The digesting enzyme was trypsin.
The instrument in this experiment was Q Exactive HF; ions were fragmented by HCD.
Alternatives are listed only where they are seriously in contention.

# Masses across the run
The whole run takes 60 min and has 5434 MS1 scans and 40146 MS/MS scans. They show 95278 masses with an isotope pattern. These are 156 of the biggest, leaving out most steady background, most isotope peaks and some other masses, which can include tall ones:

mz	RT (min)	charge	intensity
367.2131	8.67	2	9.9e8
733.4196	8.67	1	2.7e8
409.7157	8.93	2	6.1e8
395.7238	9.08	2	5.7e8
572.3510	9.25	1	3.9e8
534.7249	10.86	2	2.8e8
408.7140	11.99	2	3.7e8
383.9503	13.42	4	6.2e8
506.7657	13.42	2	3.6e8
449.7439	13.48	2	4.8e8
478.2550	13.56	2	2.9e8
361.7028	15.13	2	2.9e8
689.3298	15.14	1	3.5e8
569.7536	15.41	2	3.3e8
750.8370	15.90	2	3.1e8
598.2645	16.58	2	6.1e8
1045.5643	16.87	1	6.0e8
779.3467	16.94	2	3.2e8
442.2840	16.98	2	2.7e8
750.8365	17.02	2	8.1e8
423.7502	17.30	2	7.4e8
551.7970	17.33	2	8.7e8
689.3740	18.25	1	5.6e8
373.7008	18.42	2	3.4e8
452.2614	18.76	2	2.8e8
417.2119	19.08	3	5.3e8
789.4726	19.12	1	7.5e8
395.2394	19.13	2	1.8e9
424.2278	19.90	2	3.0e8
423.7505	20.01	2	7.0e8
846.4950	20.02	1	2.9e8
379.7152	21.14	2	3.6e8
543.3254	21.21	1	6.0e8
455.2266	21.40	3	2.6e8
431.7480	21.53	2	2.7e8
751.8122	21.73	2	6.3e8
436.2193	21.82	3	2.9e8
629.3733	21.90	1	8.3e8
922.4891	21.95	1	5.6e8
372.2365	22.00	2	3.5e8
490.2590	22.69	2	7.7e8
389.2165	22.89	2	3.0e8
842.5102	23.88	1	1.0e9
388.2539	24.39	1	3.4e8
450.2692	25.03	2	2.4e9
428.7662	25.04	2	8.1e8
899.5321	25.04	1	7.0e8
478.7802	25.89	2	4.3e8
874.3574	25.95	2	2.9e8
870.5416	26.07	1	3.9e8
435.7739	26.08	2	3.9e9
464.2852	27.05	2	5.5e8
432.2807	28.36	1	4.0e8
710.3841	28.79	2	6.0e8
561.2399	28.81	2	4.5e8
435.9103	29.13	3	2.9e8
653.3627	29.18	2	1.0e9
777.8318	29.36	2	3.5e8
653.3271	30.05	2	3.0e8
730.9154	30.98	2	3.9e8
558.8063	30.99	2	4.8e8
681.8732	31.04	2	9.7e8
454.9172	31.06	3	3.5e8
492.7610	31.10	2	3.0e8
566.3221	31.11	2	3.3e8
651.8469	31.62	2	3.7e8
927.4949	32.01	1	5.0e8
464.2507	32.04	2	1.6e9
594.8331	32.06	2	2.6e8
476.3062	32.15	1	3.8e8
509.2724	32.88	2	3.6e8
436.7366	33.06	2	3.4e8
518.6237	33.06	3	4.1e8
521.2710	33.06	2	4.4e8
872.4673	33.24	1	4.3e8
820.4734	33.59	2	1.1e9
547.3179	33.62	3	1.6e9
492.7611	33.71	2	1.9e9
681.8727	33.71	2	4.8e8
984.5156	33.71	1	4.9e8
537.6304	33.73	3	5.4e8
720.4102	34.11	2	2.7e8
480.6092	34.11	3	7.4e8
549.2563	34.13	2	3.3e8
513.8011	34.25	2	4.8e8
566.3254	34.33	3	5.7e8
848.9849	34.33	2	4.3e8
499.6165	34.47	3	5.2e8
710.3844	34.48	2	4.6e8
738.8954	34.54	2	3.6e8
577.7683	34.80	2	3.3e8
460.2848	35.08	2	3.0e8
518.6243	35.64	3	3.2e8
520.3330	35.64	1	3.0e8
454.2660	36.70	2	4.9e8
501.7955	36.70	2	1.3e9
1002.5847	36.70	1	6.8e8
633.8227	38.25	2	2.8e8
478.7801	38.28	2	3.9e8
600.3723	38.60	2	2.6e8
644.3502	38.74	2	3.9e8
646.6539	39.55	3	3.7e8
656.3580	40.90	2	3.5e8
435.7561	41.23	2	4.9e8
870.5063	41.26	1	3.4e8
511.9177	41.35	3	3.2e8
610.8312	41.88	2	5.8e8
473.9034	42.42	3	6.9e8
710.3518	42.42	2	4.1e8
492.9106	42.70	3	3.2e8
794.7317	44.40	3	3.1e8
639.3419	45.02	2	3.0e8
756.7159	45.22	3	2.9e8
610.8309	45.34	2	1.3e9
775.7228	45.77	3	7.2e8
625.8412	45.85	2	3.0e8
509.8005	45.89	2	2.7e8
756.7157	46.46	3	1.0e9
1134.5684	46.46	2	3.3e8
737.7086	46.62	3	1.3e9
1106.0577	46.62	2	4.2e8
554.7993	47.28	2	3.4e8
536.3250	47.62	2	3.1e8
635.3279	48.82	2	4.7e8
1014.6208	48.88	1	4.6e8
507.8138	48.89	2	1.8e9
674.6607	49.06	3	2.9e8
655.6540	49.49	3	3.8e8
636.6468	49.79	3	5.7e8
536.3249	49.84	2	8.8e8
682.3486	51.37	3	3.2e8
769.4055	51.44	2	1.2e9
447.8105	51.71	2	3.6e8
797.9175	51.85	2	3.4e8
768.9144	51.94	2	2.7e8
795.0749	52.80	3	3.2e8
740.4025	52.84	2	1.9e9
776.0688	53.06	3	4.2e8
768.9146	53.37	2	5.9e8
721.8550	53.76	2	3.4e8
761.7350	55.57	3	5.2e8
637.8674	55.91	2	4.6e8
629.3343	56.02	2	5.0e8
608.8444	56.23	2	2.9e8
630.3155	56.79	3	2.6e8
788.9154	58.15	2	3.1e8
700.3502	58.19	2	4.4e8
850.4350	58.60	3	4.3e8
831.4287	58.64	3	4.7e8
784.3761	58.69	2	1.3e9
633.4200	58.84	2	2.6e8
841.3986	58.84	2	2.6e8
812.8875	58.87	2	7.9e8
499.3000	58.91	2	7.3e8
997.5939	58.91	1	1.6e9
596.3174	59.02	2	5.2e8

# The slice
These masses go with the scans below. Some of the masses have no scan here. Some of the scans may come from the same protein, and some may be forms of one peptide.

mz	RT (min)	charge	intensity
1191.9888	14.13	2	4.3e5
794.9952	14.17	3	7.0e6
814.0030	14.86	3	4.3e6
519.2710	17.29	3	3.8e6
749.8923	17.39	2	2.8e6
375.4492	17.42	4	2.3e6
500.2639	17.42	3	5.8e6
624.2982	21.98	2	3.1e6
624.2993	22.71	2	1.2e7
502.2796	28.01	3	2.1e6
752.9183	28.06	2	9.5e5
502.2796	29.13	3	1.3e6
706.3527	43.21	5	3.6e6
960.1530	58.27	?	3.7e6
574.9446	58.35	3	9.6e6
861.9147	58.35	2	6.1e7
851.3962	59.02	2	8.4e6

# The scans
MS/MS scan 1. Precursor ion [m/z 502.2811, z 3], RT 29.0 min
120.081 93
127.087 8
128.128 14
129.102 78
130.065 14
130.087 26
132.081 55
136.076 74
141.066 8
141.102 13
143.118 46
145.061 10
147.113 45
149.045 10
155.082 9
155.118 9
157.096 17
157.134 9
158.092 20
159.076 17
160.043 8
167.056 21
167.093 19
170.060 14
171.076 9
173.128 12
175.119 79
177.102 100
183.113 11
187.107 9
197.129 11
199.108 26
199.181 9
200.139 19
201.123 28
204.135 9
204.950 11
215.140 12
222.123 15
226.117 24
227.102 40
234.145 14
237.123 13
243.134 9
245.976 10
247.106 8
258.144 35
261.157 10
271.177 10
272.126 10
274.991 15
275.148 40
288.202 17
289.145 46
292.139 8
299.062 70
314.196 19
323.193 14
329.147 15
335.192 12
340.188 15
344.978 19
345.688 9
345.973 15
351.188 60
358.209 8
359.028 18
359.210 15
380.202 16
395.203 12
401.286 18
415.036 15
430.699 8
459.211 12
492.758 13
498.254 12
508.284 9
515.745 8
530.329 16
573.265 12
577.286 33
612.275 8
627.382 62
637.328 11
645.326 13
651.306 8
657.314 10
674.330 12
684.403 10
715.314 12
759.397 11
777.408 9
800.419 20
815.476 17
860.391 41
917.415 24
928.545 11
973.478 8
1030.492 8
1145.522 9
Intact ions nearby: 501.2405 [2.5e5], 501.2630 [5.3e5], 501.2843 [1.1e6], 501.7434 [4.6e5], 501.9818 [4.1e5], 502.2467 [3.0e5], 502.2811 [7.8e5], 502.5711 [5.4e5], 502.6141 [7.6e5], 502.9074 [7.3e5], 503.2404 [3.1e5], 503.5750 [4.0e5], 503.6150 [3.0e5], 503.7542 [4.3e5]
Peak assignments:
175.119  y1 +R
288.202  y2 +L
401.286  y3 +L
530.329  y4 +E
627.382  y5 +P
314.196  y5 2+
928.545  y8 +LST
351.188  b2 +RH(cam)
577.286  b4 +PE
289.145  b4 2+
345.688  b5 2+ +L
777.408  b6 +S
158.092  y1-NH3
271.177  y2-NH3
167.093  b2-H2O 2+
759.397  b6-H2O
380.202  b6-H2O 2+
323.193  a2
340.188  int(PEL)
Peptide: RH(cam)PELSTPELLR
Confidence in the match: toss-up
Alternatives: (cam)-RHPELSTPELLR [long shot]

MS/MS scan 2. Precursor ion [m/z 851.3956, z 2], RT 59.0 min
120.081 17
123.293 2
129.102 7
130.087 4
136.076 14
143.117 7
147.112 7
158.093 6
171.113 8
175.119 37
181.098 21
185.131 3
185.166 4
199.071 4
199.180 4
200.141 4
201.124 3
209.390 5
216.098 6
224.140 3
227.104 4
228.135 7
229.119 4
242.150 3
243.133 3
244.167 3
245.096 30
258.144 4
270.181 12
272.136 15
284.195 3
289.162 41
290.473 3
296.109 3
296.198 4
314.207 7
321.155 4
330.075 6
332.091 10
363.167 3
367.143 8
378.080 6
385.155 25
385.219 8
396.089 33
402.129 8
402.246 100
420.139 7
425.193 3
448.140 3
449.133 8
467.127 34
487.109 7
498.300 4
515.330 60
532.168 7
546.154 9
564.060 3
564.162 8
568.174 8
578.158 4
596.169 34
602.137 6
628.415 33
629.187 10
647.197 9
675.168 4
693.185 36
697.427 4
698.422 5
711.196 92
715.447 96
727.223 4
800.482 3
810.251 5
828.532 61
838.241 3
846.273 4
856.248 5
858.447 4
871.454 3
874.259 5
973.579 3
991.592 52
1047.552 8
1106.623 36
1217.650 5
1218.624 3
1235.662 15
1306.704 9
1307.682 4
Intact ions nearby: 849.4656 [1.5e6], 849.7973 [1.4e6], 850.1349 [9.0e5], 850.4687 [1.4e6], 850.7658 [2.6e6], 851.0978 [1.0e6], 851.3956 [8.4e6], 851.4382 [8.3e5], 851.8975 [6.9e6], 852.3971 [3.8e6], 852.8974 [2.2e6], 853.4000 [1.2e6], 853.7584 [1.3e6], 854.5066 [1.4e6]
Peak assignments:
175.119  y1 +R
289.162  y2 +N
402.246  y3 +L
515.330  y4 +I
628.415  y5 +L
715.447  y6 +S
828.532  y7 +L
991.592  y8 +Y
1106.623  y9 +D
1235.662  y10 +E
1306.704  y11 +A
245.096  b2 +M(ox)P
396.089  b3 +C(triox)
467.127  b4 +A
596.169  b5 +E
711.196  b6 +D
874.259  b7 +Y
158.093  y1-NH3
272.136  y2-NH3
385.219  y3-NH3
498.300  y4-NH3
698.422  y6-NH3
973.579  y8-H2O
1217.650  y10-H2O
181.098  b2-CH4SO
332.091  b3-CH4SO
378.080  b3-H2O
532.168  b5-CH4SO
578.158  b5-H2O
647.197  b6-CH4SO
693.185  b6-H2O
856.248  b7-H2O
568.174  a5
200.141  int(LN-CO)
201.124  int(LS)
228.135  int(LN)
296.198  int(LSL-H2O)
314.207  int(LSL)
449.133  int(PC(triox)AE)
564.162  int(PC(triox)AED)
727.223  int(PC(triox)AEDY)
136.076  immonium Y
Peptide: M(ox)PC(triox)AEDYLSLILNR
Confidence in the match: very likely
Alternatives: n/a

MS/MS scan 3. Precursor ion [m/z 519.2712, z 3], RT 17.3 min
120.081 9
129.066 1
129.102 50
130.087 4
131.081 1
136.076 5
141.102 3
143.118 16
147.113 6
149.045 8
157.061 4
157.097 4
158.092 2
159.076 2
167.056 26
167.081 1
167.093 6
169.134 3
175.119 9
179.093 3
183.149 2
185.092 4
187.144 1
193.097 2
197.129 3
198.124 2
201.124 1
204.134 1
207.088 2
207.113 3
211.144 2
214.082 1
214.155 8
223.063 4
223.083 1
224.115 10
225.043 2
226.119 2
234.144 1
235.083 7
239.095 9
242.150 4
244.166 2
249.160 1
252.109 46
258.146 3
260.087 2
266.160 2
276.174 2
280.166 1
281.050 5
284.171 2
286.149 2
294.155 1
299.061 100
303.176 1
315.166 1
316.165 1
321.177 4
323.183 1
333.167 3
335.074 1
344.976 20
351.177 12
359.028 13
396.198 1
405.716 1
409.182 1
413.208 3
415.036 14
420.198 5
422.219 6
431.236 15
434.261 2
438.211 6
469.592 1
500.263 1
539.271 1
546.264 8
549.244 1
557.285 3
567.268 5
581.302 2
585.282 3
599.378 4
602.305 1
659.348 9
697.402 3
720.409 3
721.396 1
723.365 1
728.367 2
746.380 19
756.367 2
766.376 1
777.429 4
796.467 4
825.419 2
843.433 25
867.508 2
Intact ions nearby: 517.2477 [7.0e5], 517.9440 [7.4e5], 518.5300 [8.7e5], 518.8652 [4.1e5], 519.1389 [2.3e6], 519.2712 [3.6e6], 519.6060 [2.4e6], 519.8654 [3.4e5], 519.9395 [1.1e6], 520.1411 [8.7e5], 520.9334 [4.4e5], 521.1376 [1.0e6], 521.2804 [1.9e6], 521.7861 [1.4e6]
Peak assignments:
175.119  y1 +R
303.176  y2 +Q
431.236  y3 +Q
546.264  y4 +D
659.348  y5 +L
746.380  y6 +S
843.433  y7 +P
422.219  y7 2+
252.109  b2 +(cam)-GH
351.177  b3 +V
438.211  b4 +S
585.282  b5 +F
405.716  b7 2+ +KP
158.092  y1-NH3
286.149  y2-NH3
728.367  y6-H2O
825.419  y7-H2O
333.167  b3-H2O
420.198  b4-H2O
567.268  b5-H2O
224.115  a2
323.183  a3
557.285  a5
120.081  immonium F
Peptide: (cam)-GHVSFKPSLDQQR
Confidence in the match: toss-up
Alternatives: GH(cam)VSFKPSLDQQR [long shot]

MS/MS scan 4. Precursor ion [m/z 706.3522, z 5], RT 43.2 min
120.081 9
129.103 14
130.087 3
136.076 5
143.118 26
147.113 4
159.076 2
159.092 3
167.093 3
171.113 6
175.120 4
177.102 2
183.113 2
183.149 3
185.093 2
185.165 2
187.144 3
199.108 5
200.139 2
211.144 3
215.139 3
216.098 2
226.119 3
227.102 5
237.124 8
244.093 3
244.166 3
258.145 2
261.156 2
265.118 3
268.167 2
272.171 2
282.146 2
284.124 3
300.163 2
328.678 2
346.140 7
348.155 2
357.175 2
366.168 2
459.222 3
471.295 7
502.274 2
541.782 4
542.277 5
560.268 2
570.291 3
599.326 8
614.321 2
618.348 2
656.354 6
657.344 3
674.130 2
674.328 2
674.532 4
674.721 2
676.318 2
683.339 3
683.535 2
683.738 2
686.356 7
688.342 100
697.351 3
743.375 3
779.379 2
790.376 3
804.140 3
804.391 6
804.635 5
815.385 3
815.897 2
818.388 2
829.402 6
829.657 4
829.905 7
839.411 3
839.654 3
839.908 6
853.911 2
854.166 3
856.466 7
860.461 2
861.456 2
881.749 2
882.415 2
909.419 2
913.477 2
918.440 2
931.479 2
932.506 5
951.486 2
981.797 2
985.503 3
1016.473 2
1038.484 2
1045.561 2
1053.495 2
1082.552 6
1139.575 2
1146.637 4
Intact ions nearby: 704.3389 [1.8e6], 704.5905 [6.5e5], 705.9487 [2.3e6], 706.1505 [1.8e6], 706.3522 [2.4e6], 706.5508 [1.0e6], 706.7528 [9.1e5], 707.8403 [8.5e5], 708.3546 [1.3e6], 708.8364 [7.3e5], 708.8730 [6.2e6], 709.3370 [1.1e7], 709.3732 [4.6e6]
Peak assignments:
175.120  y1 +R
502.274  y4 +NVN
599.326  y5 +P
300.163  y5 2+
686.356  y6 +S
856.466  y8 +GL
985.503  y9 +E
1082.552  y10 +P
541.782  y10 2+
Peptide: C(cam)KLPTTLELGHC(cam)IIHAENDDKPEGLSPNVNR
Confidence in the match: toss-up
Alternatives: n/a

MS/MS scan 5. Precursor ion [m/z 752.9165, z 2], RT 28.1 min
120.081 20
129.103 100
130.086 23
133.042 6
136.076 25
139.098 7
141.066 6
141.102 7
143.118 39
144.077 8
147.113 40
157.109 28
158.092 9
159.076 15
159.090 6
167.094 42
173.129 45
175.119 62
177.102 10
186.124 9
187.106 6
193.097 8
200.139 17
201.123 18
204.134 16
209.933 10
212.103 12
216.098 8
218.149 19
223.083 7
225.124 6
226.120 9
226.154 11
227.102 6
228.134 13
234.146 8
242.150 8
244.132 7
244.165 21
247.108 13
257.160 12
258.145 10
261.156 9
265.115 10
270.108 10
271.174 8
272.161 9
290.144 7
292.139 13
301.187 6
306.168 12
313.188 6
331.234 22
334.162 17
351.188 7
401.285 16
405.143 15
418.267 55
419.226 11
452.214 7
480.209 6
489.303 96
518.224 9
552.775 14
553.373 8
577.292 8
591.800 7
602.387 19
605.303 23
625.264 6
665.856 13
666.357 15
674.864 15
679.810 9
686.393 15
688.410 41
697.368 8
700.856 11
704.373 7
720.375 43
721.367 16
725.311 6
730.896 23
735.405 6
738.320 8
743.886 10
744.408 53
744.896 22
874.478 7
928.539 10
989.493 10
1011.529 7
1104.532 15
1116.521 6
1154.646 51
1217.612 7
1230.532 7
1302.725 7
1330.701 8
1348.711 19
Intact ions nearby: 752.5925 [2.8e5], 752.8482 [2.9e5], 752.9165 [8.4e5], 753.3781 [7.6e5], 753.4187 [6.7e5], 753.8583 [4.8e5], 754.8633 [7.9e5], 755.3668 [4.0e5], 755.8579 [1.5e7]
Peak assignments:
175.119  y1 +R
401.285  y3 +LL
928.539  y8
1154.646  y10 +PE
1348.711  y11 +H(cam)
674.864  y11 2+
351.188  b2 +RH(cam)
577.292  b4 +PE
1104.532  b9
552.775  b9 2+
1217.612  b10 +L
1330.701  b11 +L
665.856  b11 2+
157.109  y1-H2O
158.092  y1-NH3
271.174  y2-NH3
666.357  y11-NH3 2+
334.162  b2-NH3
744.408  precursor-NH3 2+
Peptide: RH(cam)PELSTPELLR
Confidence in the match: very likely
Alternatives: n/a

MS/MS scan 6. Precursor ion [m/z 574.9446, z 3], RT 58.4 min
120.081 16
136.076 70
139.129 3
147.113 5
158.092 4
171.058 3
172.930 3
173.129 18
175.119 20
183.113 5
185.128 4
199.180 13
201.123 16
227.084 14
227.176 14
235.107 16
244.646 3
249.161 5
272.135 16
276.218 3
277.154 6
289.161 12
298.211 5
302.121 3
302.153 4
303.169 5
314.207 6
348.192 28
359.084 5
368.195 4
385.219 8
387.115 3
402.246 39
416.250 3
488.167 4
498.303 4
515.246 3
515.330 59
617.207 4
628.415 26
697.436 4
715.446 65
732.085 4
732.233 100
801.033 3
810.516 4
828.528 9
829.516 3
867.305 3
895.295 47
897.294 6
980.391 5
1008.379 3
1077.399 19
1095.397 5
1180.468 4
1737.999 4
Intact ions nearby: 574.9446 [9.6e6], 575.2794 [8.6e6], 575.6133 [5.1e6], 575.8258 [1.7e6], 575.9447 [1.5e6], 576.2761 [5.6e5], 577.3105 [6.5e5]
Against scan 2, the neutral mass is about 21.04 Da heavier. The peaks in common include scan 2's y1, y2, y3, y4, y5, y6 and y7. Moved by the same mass: scan 2's b4 to 488.167, b5 to 617.207, b6 to 732.233, b7 to 895.295.
Peak assignments:
175.119  y1 +R
289.161  y2 +N
402.246  y3 +L
515.330  y4 +I
628.415  y5 +L
715.446  y6 +S
828.528  y7 +L
488.167  b4
617.207  b5 +E
732.233  b6 +D
895.295  b7 +Y
1008.379  b8 +L
158.092  y1-NH3
272.135  y2-NH3
385.219  y3-NH3
498.303  y4-NH3
697.436  y6-H2O
810.516  y7-H2O
1077.399  b9-H2O
867.305  a7
980.391  a8
173.129  int(LS-CO)
183.113  int(LS-H2O)
199.180  int(LI-CO)
201.123  int(LS)
227.176  int(LI)
249.161  int(YL-CO)
277.154  int(YL)
314.207  int(LSL)
136.076  immonium Y
Peptide: (fo)-MPC(cam)AEDYLSLILNR
Confidence in the match: very likely
Alternatives: n/a

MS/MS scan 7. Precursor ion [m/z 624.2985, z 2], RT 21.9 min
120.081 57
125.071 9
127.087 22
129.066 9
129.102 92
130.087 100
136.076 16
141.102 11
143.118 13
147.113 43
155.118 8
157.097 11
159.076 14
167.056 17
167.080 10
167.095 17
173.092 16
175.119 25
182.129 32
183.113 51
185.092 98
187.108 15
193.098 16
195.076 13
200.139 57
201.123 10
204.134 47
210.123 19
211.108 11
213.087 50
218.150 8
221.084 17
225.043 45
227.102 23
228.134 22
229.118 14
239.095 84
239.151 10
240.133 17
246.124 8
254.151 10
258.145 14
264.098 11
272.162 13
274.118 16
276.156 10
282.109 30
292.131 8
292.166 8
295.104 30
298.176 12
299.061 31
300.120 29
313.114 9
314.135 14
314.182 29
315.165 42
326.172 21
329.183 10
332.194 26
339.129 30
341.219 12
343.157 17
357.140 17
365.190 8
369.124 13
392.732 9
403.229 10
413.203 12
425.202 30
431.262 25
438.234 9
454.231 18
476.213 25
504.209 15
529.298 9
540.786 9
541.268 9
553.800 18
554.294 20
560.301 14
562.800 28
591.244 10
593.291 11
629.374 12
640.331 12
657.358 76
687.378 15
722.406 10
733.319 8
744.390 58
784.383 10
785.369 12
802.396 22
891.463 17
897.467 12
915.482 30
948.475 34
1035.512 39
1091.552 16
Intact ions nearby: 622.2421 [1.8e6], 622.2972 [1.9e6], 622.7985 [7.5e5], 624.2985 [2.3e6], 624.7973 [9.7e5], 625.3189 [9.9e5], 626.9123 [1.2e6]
Peak assignments: no assignments
Peptide: no peptide assigned

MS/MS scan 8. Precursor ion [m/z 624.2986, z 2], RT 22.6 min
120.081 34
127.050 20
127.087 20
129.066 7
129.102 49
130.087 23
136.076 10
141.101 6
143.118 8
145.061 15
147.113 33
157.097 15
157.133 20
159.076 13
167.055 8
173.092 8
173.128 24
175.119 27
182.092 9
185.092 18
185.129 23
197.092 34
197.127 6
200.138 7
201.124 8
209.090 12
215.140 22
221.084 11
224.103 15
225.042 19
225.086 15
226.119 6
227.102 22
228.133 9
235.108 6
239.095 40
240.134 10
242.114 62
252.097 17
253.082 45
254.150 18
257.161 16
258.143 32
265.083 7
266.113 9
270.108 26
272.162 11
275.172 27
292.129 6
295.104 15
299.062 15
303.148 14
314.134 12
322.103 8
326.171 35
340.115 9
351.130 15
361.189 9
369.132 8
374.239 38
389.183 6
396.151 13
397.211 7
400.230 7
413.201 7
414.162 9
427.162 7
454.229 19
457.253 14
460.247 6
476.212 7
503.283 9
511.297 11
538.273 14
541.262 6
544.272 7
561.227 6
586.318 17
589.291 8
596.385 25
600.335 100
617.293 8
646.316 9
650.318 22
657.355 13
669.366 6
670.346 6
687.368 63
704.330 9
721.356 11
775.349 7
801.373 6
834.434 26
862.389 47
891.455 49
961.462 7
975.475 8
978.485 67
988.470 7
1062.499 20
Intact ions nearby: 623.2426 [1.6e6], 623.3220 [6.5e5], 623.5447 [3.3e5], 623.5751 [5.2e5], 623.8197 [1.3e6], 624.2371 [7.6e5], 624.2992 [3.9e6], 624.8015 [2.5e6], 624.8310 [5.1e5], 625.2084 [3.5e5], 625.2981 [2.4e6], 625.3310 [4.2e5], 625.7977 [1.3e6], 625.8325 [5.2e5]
Peak assignments:
147.113  y1 +K
275.172  y2 +Q
374.239  y3 +V
503.283  y4 +E
600.335  y5 +P
687.368  y6 +S
834.434  y7 +F
891.455  y8 +G
978.485  y9 +S
538.273  y10 2+ +P
270.108  b2 +D(cam)P
414.162  b4 +SG
561.227  b5 +F
129.102  y1-H2O
130.087  y1-NH3
257.161  y2-H2O
258.143  y2-NH3
670.346  y6-NH3
961.462  y9-NH3
252.097  b2-H2O
396.151  b4-H2O
145.061  a1
242.114  a2
292.129  int(SGF)
314.134  int(SPE)
326.171  int(PEV)
389.183  int(PSGF)
413.201  int(SPEV)
454.229  int(PEVQ)
476.212  int(PSGFS)
120.081  immonium F
Peptide: D(cam)PSGFSPEVQK
Confidence in the match: toss-up
Alternatives: (cam)-DPSGFSPEVQK [long shot]

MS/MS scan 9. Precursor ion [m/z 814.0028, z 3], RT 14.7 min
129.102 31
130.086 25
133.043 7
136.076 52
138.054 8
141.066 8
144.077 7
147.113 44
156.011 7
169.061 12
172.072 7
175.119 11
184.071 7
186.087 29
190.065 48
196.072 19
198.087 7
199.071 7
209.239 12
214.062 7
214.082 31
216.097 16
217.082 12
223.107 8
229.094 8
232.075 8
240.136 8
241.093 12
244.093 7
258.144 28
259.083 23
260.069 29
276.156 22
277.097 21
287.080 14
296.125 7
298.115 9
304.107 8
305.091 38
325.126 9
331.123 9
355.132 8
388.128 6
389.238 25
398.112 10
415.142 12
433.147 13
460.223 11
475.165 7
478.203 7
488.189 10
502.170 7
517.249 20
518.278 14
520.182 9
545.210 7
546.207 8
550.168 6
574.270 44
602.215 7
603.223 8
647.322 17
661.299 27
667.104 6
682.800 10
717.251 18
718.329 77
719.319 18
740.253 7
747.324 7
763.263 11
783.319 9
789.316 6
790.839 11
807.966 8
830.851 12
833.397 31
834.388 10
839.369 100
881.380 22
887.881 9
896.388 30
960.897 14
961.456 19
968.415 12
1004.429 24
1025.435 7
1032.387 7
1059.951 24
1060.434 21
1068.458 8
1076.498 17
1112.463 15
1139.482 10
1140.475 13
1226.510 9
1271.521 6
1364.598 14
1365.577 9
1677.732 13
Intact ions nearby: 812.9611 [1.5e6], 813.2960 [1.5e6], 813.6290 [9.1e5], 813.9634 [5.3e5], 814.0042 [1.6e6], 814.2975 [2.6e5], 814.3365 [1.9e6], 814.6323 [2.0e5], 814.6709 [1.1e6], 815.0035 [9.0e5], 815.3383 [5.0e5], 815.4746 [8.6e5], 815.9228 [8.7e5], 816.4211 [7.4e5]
Peak assignments:
147.113  y1 +K
276.156  y2 +E
389.238  y3 +L
518.278  y4 +E
647.322  y5 +E
833.397  y7 +GE
1076.498  y9 +DK
1364.598  y11 +C(cam)Q
682.800  y11 2+
747.324  y12 2+ +E
790.839  y13 2+ +S
1677.732  y14 +P
839.369  y14 2+
896.388  y15 2+ +N
960.897  y16 2+ +E
1004.429  y17 2+ +S
1068.458  y18 2+ +Q
305.091  b2 +(cam)-C(cam)S
433.147  b3 +Q
520.182  b4 +S
763.263  b6 +EN
129.102  y1-H2O
130.086  y1-NH3
258.144  y2-H2O
830.851  y14-NH3 2+
887.881  y15-NH3 2+
1059.951  y18-NH3 2+
287.080  b2-H2O
415.142  b3-H2O
502.170  b4-H2O
190.065  a1
277.097  a2
198.087  int(SQ-H2O)
199.071  int(SE-H2O)
216.097  int(SQ)
217.082  int(SE)
244.093  int(EN)
331.123  int(SEN)
717.251  int(PSEC(cam)QD)
133.043  immonium C(cam)
Peptide: (cam)-C(cam)SQSENPSEC(cam)QDKGEEELEK
Confidence in the match: likely
Alternatives: n/a

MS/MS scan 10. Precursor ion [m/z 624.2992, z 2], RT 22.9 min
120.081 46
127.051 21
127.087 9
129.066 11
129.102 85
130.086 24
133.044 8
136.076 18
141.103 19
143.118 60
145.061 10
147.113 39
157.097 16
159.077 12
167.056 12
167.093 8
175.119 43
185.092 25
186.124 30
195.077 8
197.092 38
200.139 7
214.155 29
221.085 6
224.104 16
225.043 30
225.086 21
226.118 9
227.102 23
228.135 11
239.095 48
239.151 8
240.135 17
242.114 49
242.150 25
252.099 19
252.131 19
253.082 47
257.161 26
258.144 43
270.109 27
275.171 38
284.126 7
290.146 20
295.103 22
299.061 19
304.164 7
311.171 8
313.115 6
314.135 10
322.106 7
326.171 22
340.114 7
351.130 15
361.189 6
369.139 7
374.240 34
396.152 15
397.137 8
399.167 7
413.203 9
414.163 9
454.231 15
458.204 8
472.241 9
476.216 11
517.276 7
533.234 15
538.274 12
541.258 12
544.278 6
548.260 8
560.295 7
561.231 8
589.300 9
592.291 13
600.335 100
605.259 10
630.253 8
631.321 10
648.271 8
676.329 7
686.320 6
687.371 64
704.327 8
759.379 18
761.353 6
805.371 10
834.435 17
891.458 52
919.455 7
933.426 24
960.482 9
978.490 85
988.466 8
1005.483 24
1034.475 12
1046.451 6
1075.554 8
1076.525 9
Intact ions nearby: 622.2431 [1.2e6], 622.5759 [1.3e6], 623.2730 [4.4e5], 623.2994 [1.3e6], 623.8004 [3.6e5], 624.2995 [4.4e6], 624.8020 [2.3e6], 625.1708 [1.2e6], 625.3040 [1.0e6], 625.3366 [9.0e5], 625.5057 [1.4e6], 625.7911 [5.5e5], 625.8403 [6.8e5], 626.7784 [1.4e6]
Peak assignments:
147.113  y1 +K
275.171  y2 +Q
374.240  y3 +V
600.335  y5 +PE
687.371  y6 +S
834.435  y7 +F
891.458  y8 +G
978.490  y9 +S
538.274  y10 2+ +P
270.109  b2 +D(cam)P
414.163  b4 +SG
561.231  b5 +F
129.102  y1-H2O
130.086  y1-NH3
257.161  y2-H2O
258.144  y2-NH3
960.482  y9-H2O
252.099  b2-H2O
396.152  b4-H2O
630.253  b6-H2O
145.061  a1
242.114  a2
533.234  a5
314.135  int(SPE)
326.171  int(PEV)
413.203  int(SPEV)
454.231  int(PEVQ)
476.216  int(PSGFS)
120.081  immonium F
Peptide: D(cam)PSGFSPEVQK
Confidence in the match: likely
Alternatives: (cam)-DPSGFSPEVQK [long shot]

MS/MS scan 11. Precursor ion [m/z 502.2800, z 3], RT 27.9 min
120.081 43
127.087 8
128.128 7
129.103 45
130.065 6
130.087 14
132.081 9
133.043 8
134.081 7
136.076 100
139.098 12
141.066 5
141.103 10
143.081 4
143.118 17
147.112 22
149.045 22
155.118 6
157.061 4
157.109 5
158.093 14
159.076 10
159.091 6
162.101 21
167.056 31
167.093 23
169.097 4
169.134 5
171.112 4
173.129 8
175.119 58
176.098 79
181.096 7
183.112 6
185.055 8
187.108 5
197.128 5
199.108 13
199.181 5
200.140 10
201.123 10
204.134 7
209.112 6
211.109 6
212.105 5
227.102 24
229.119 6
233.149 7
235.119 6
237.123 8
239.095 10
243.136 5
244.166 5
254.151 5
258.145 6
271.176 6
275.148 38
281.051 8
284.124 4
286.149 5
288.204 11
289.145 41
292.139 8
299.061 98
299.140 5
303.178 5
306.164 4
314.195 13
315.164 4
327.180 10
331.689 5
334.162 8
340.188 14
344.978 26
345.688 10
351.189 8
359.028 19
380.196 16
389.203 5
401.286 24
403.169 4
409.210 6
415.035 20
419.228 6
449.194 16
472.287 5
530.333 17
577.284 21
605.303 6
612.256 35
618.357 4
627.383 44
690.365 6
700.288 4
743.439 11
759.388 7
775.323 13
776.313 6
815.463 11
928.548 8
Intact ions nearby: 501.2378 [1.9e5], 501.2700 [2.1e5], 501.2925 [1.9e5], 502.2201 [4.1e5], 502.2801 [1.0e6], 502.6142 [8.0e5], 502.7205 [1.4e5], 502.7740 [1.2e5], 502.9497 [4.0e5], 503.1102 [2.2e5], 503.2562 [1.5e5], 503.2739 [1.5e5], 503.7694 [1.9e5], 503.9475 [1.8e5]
Same neutral mass as scan 5, at another charge and at about the same time. Recurring here: that scan's b2, b4, y1, y3 and y8.
Peak assignments:
175.119  y1 +R
288.204  y2 +L
401.286  y3 +L
530.333  y4 +E
627.383  y5 +P
314.195  y5 2+
815.463  y7 +ST
928.548  y8 +L
351.189  b2 +RH(cam)
176.098  b2 2+
577.284  b4 +PE
289.145  b4 2+
690.365  b5 +L
345.688  b5 2+
389.203  b6 2+ +S
157.109  y1-H2O
158.093  y1-NH3
271.176  y2-NH3
334.162  b2-NH3
167.093  b2-H2O 2+
759.388  b6-H2O
380.196  b6-H2O 2+
340.188  int(PEL)
Peptide: RH(cam)PELSTPELLR
Confidence in the match: toss-up
Alternatives: (cam)-RHPELSTPELLR [long shot]

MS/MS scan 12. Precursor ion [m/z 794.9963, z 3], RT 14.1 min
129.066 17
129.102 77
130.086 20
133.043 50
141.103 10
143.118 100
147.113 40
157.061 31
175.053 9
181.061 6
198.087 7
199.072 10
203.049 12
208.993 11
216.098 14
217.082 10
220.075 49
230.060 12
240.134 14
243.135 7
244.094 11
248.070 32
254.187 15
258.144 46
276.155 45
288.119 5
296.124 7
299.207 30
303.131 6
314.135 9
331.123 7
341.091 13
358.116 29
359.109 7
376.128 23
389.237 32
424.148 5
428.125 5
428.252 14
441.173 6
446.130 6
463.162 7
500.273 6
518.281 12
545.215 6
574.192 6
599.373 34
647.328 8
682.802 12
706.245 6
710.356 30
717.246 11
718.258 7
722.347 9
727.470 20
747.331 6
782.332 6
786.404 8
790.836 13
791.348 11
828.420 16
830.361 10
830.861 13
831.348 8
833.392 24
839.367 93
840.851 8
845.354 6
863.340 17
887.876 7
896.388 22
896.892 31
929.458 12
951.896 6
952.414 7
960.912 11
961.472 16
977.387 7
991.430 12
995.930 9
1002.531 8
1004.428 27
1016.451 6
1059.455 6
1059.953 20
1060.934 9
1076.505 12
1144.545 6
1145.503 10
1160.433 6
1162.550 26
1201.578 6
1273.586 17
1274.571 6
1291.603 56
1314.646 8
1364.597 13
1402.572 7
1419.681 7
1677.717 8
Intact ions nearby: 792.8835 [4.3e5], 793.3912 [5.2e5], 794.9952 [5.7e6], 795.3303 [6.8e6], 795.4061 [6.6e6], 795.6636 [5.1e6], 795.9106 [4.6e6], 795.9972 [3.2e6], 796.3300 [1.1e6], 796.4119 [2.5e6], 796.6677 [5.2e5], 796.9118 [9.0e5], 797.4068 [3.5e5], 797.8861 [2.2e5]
Peak assignments:
147.113  y1 +K
276.155  y2 +E
389.237  y3 +L
518.281  y4 +E
647.328  y5 +E
833.392  y7 +GE
961.472  y8 +K
1076.505  y9 +D
1364.597  y11 +C(cam)Q
682.802  y11 2+
747.331  y12 2+ +E
790.836  y13 2+ +S
1677.717  y14 +P
839.367  y14 2+
896.388  y15 2+ +N
960.912  y16 2+ +E
1004.428  y17 2+ +S
248.070  b2 +C(cam)S
376.128  b3 +Q
463.162  b4 +S
706.245  b6 +EN
129.102  y1-H2O
130.086  y1-NH3
258.144  y2-H2O
500.273  y4-H2O
782.332  y13-NH3 2+
830.361  y14-H2O 2+
830.861  y14-NH3 2+
887.876  y15-NH3 2+
951.896  y16-H2O 2+
952.414  y16-NH3 2+
995.930  y17-NH3 2+
1059.455  y18-H2O 2+
1059.953  y18-NH3 2+
230.060  b2-H2O
358.116  b3-H2O
359.109  b3-NH3
446.130  b4-NH3
574.192  b5-H2O
133.043  a1
220.075  a2
198.087  int(SQ-H2O)
199.072  int(SE-H2O)
216.098  int(SQ)
217.082  int(SE)
243.135  int(EL)
244.094  int(EN)
296.124  int(PSE-H2O)
303.131  int(SQS)
314.135  int(PSE)
331.123  int(SEN)
717.246  int(PSEC(cam)QD)
896.892  y15 2+ 13C
Peptide: C(cam)SQSENPSEC(cam)QDKGEEELEK
Confidence in the match: near certain
Alternatives: n/a

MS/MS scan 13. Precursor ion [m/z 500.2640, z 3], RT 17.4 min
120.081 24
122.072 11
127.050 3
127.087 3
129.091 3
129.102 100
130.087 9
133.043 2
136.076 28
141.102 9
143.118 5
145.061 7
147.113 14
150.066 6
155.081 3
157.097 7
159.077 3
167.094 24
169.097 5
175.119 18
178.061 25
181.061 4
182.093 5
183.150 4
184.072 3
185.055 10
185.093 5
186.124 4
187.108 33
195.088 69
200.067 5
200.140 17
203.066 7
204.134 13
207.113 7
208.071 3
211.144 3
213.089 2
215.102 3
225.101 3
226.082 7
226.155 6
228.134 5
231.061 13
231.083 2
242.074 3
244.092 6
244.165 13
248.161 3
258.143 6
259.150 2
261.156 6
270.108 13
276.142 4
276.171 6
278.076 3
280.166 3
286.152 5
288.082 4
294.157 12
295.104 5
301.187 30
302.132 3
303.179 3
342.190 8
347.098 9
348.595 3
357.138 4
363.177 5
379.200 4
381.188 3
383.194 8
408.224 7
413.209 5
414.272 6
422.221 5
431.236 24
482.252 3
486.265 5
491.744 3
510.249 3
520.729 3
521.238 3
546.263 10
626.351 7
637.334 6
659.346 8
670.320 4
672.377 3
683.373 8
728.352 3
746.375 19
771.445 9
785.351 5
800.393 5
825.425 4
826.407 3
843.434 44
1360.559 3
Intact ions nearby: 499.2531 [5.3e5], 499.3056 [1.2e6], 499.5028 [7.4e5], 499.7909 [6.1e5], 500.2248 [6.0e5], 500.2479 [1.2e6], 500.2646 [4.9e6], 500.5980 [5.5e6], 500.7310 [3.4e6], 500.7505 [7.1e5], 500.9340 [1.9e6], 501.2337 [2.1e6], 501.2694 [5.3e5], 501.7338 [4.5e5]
Peak assignments:
175.119  y1 +R
303.179  y2 +Q
431.236  y3 +Q
546.263  y4 +D
659.346  y5 +L
746.375  y6 +S
843.434  y7 +P
422.221  y7 2+
486.265  y8 2+ +K
195.088  b2 +GH
294.157  b3 +V
381.188  b4 +S
286.152  y2-NH3
825.425  y7-H2O
826.407  y7-NH3
276.142  b3-H2O
363.177  b4-H2O
182.093  b4-H2O 2+
510.249  b5-H2O
167.094  a2
120.081  immonium F
Peptide: GHVSFKPSLDQQR
Confidence in the match: near certain
Alternatives: n/a

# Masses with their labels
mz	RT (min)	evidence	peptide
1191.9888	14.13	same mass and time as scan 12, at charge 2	C(cam)SQSENPSEC(cam)QDKGEEELEK
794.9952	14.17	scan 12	C(cam)SQSENPSEC(cam)QDKGEEELEK
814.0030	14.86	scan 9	(cam)-C(cam)SQSENPSEC(cam)QDKGEEELEK (uncertain)
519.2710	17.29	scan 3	(cam)-GHVSFKPSLDQQR (only a guess)
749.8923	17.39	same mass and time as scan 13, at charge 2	GHVSFKPSLDQQR
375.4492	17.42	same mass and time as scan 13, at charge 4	GHVSFKPSLDQQR
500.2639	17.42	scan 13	GHVSFKPSLDQQR
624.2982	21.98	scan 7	unknown
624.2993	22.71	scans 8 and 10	D(cam)PSGFSPEVQK (site uncertain)
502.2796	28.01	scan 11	RH(cam)PELSTPELLR (uncertain)
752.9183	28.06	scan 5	RH(cam)PELSTPELLR
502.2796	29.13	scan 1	RH(cam)PELSTPELLR (only a guess)
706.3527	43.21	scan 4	C(cam)KLPTTLELGHC(cam)IIHAENDDKPEGLSPNVNR (uncertain)
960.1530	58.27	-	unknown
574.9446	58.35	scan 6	(fo)-MPC(cam)AEDYLSLILNR
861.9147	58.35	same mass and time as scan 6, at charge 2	(fo)-MPC(cam)AEDYLSLILNR
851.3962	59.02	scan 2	M(ox)PC(triox)AEDYLSLILNR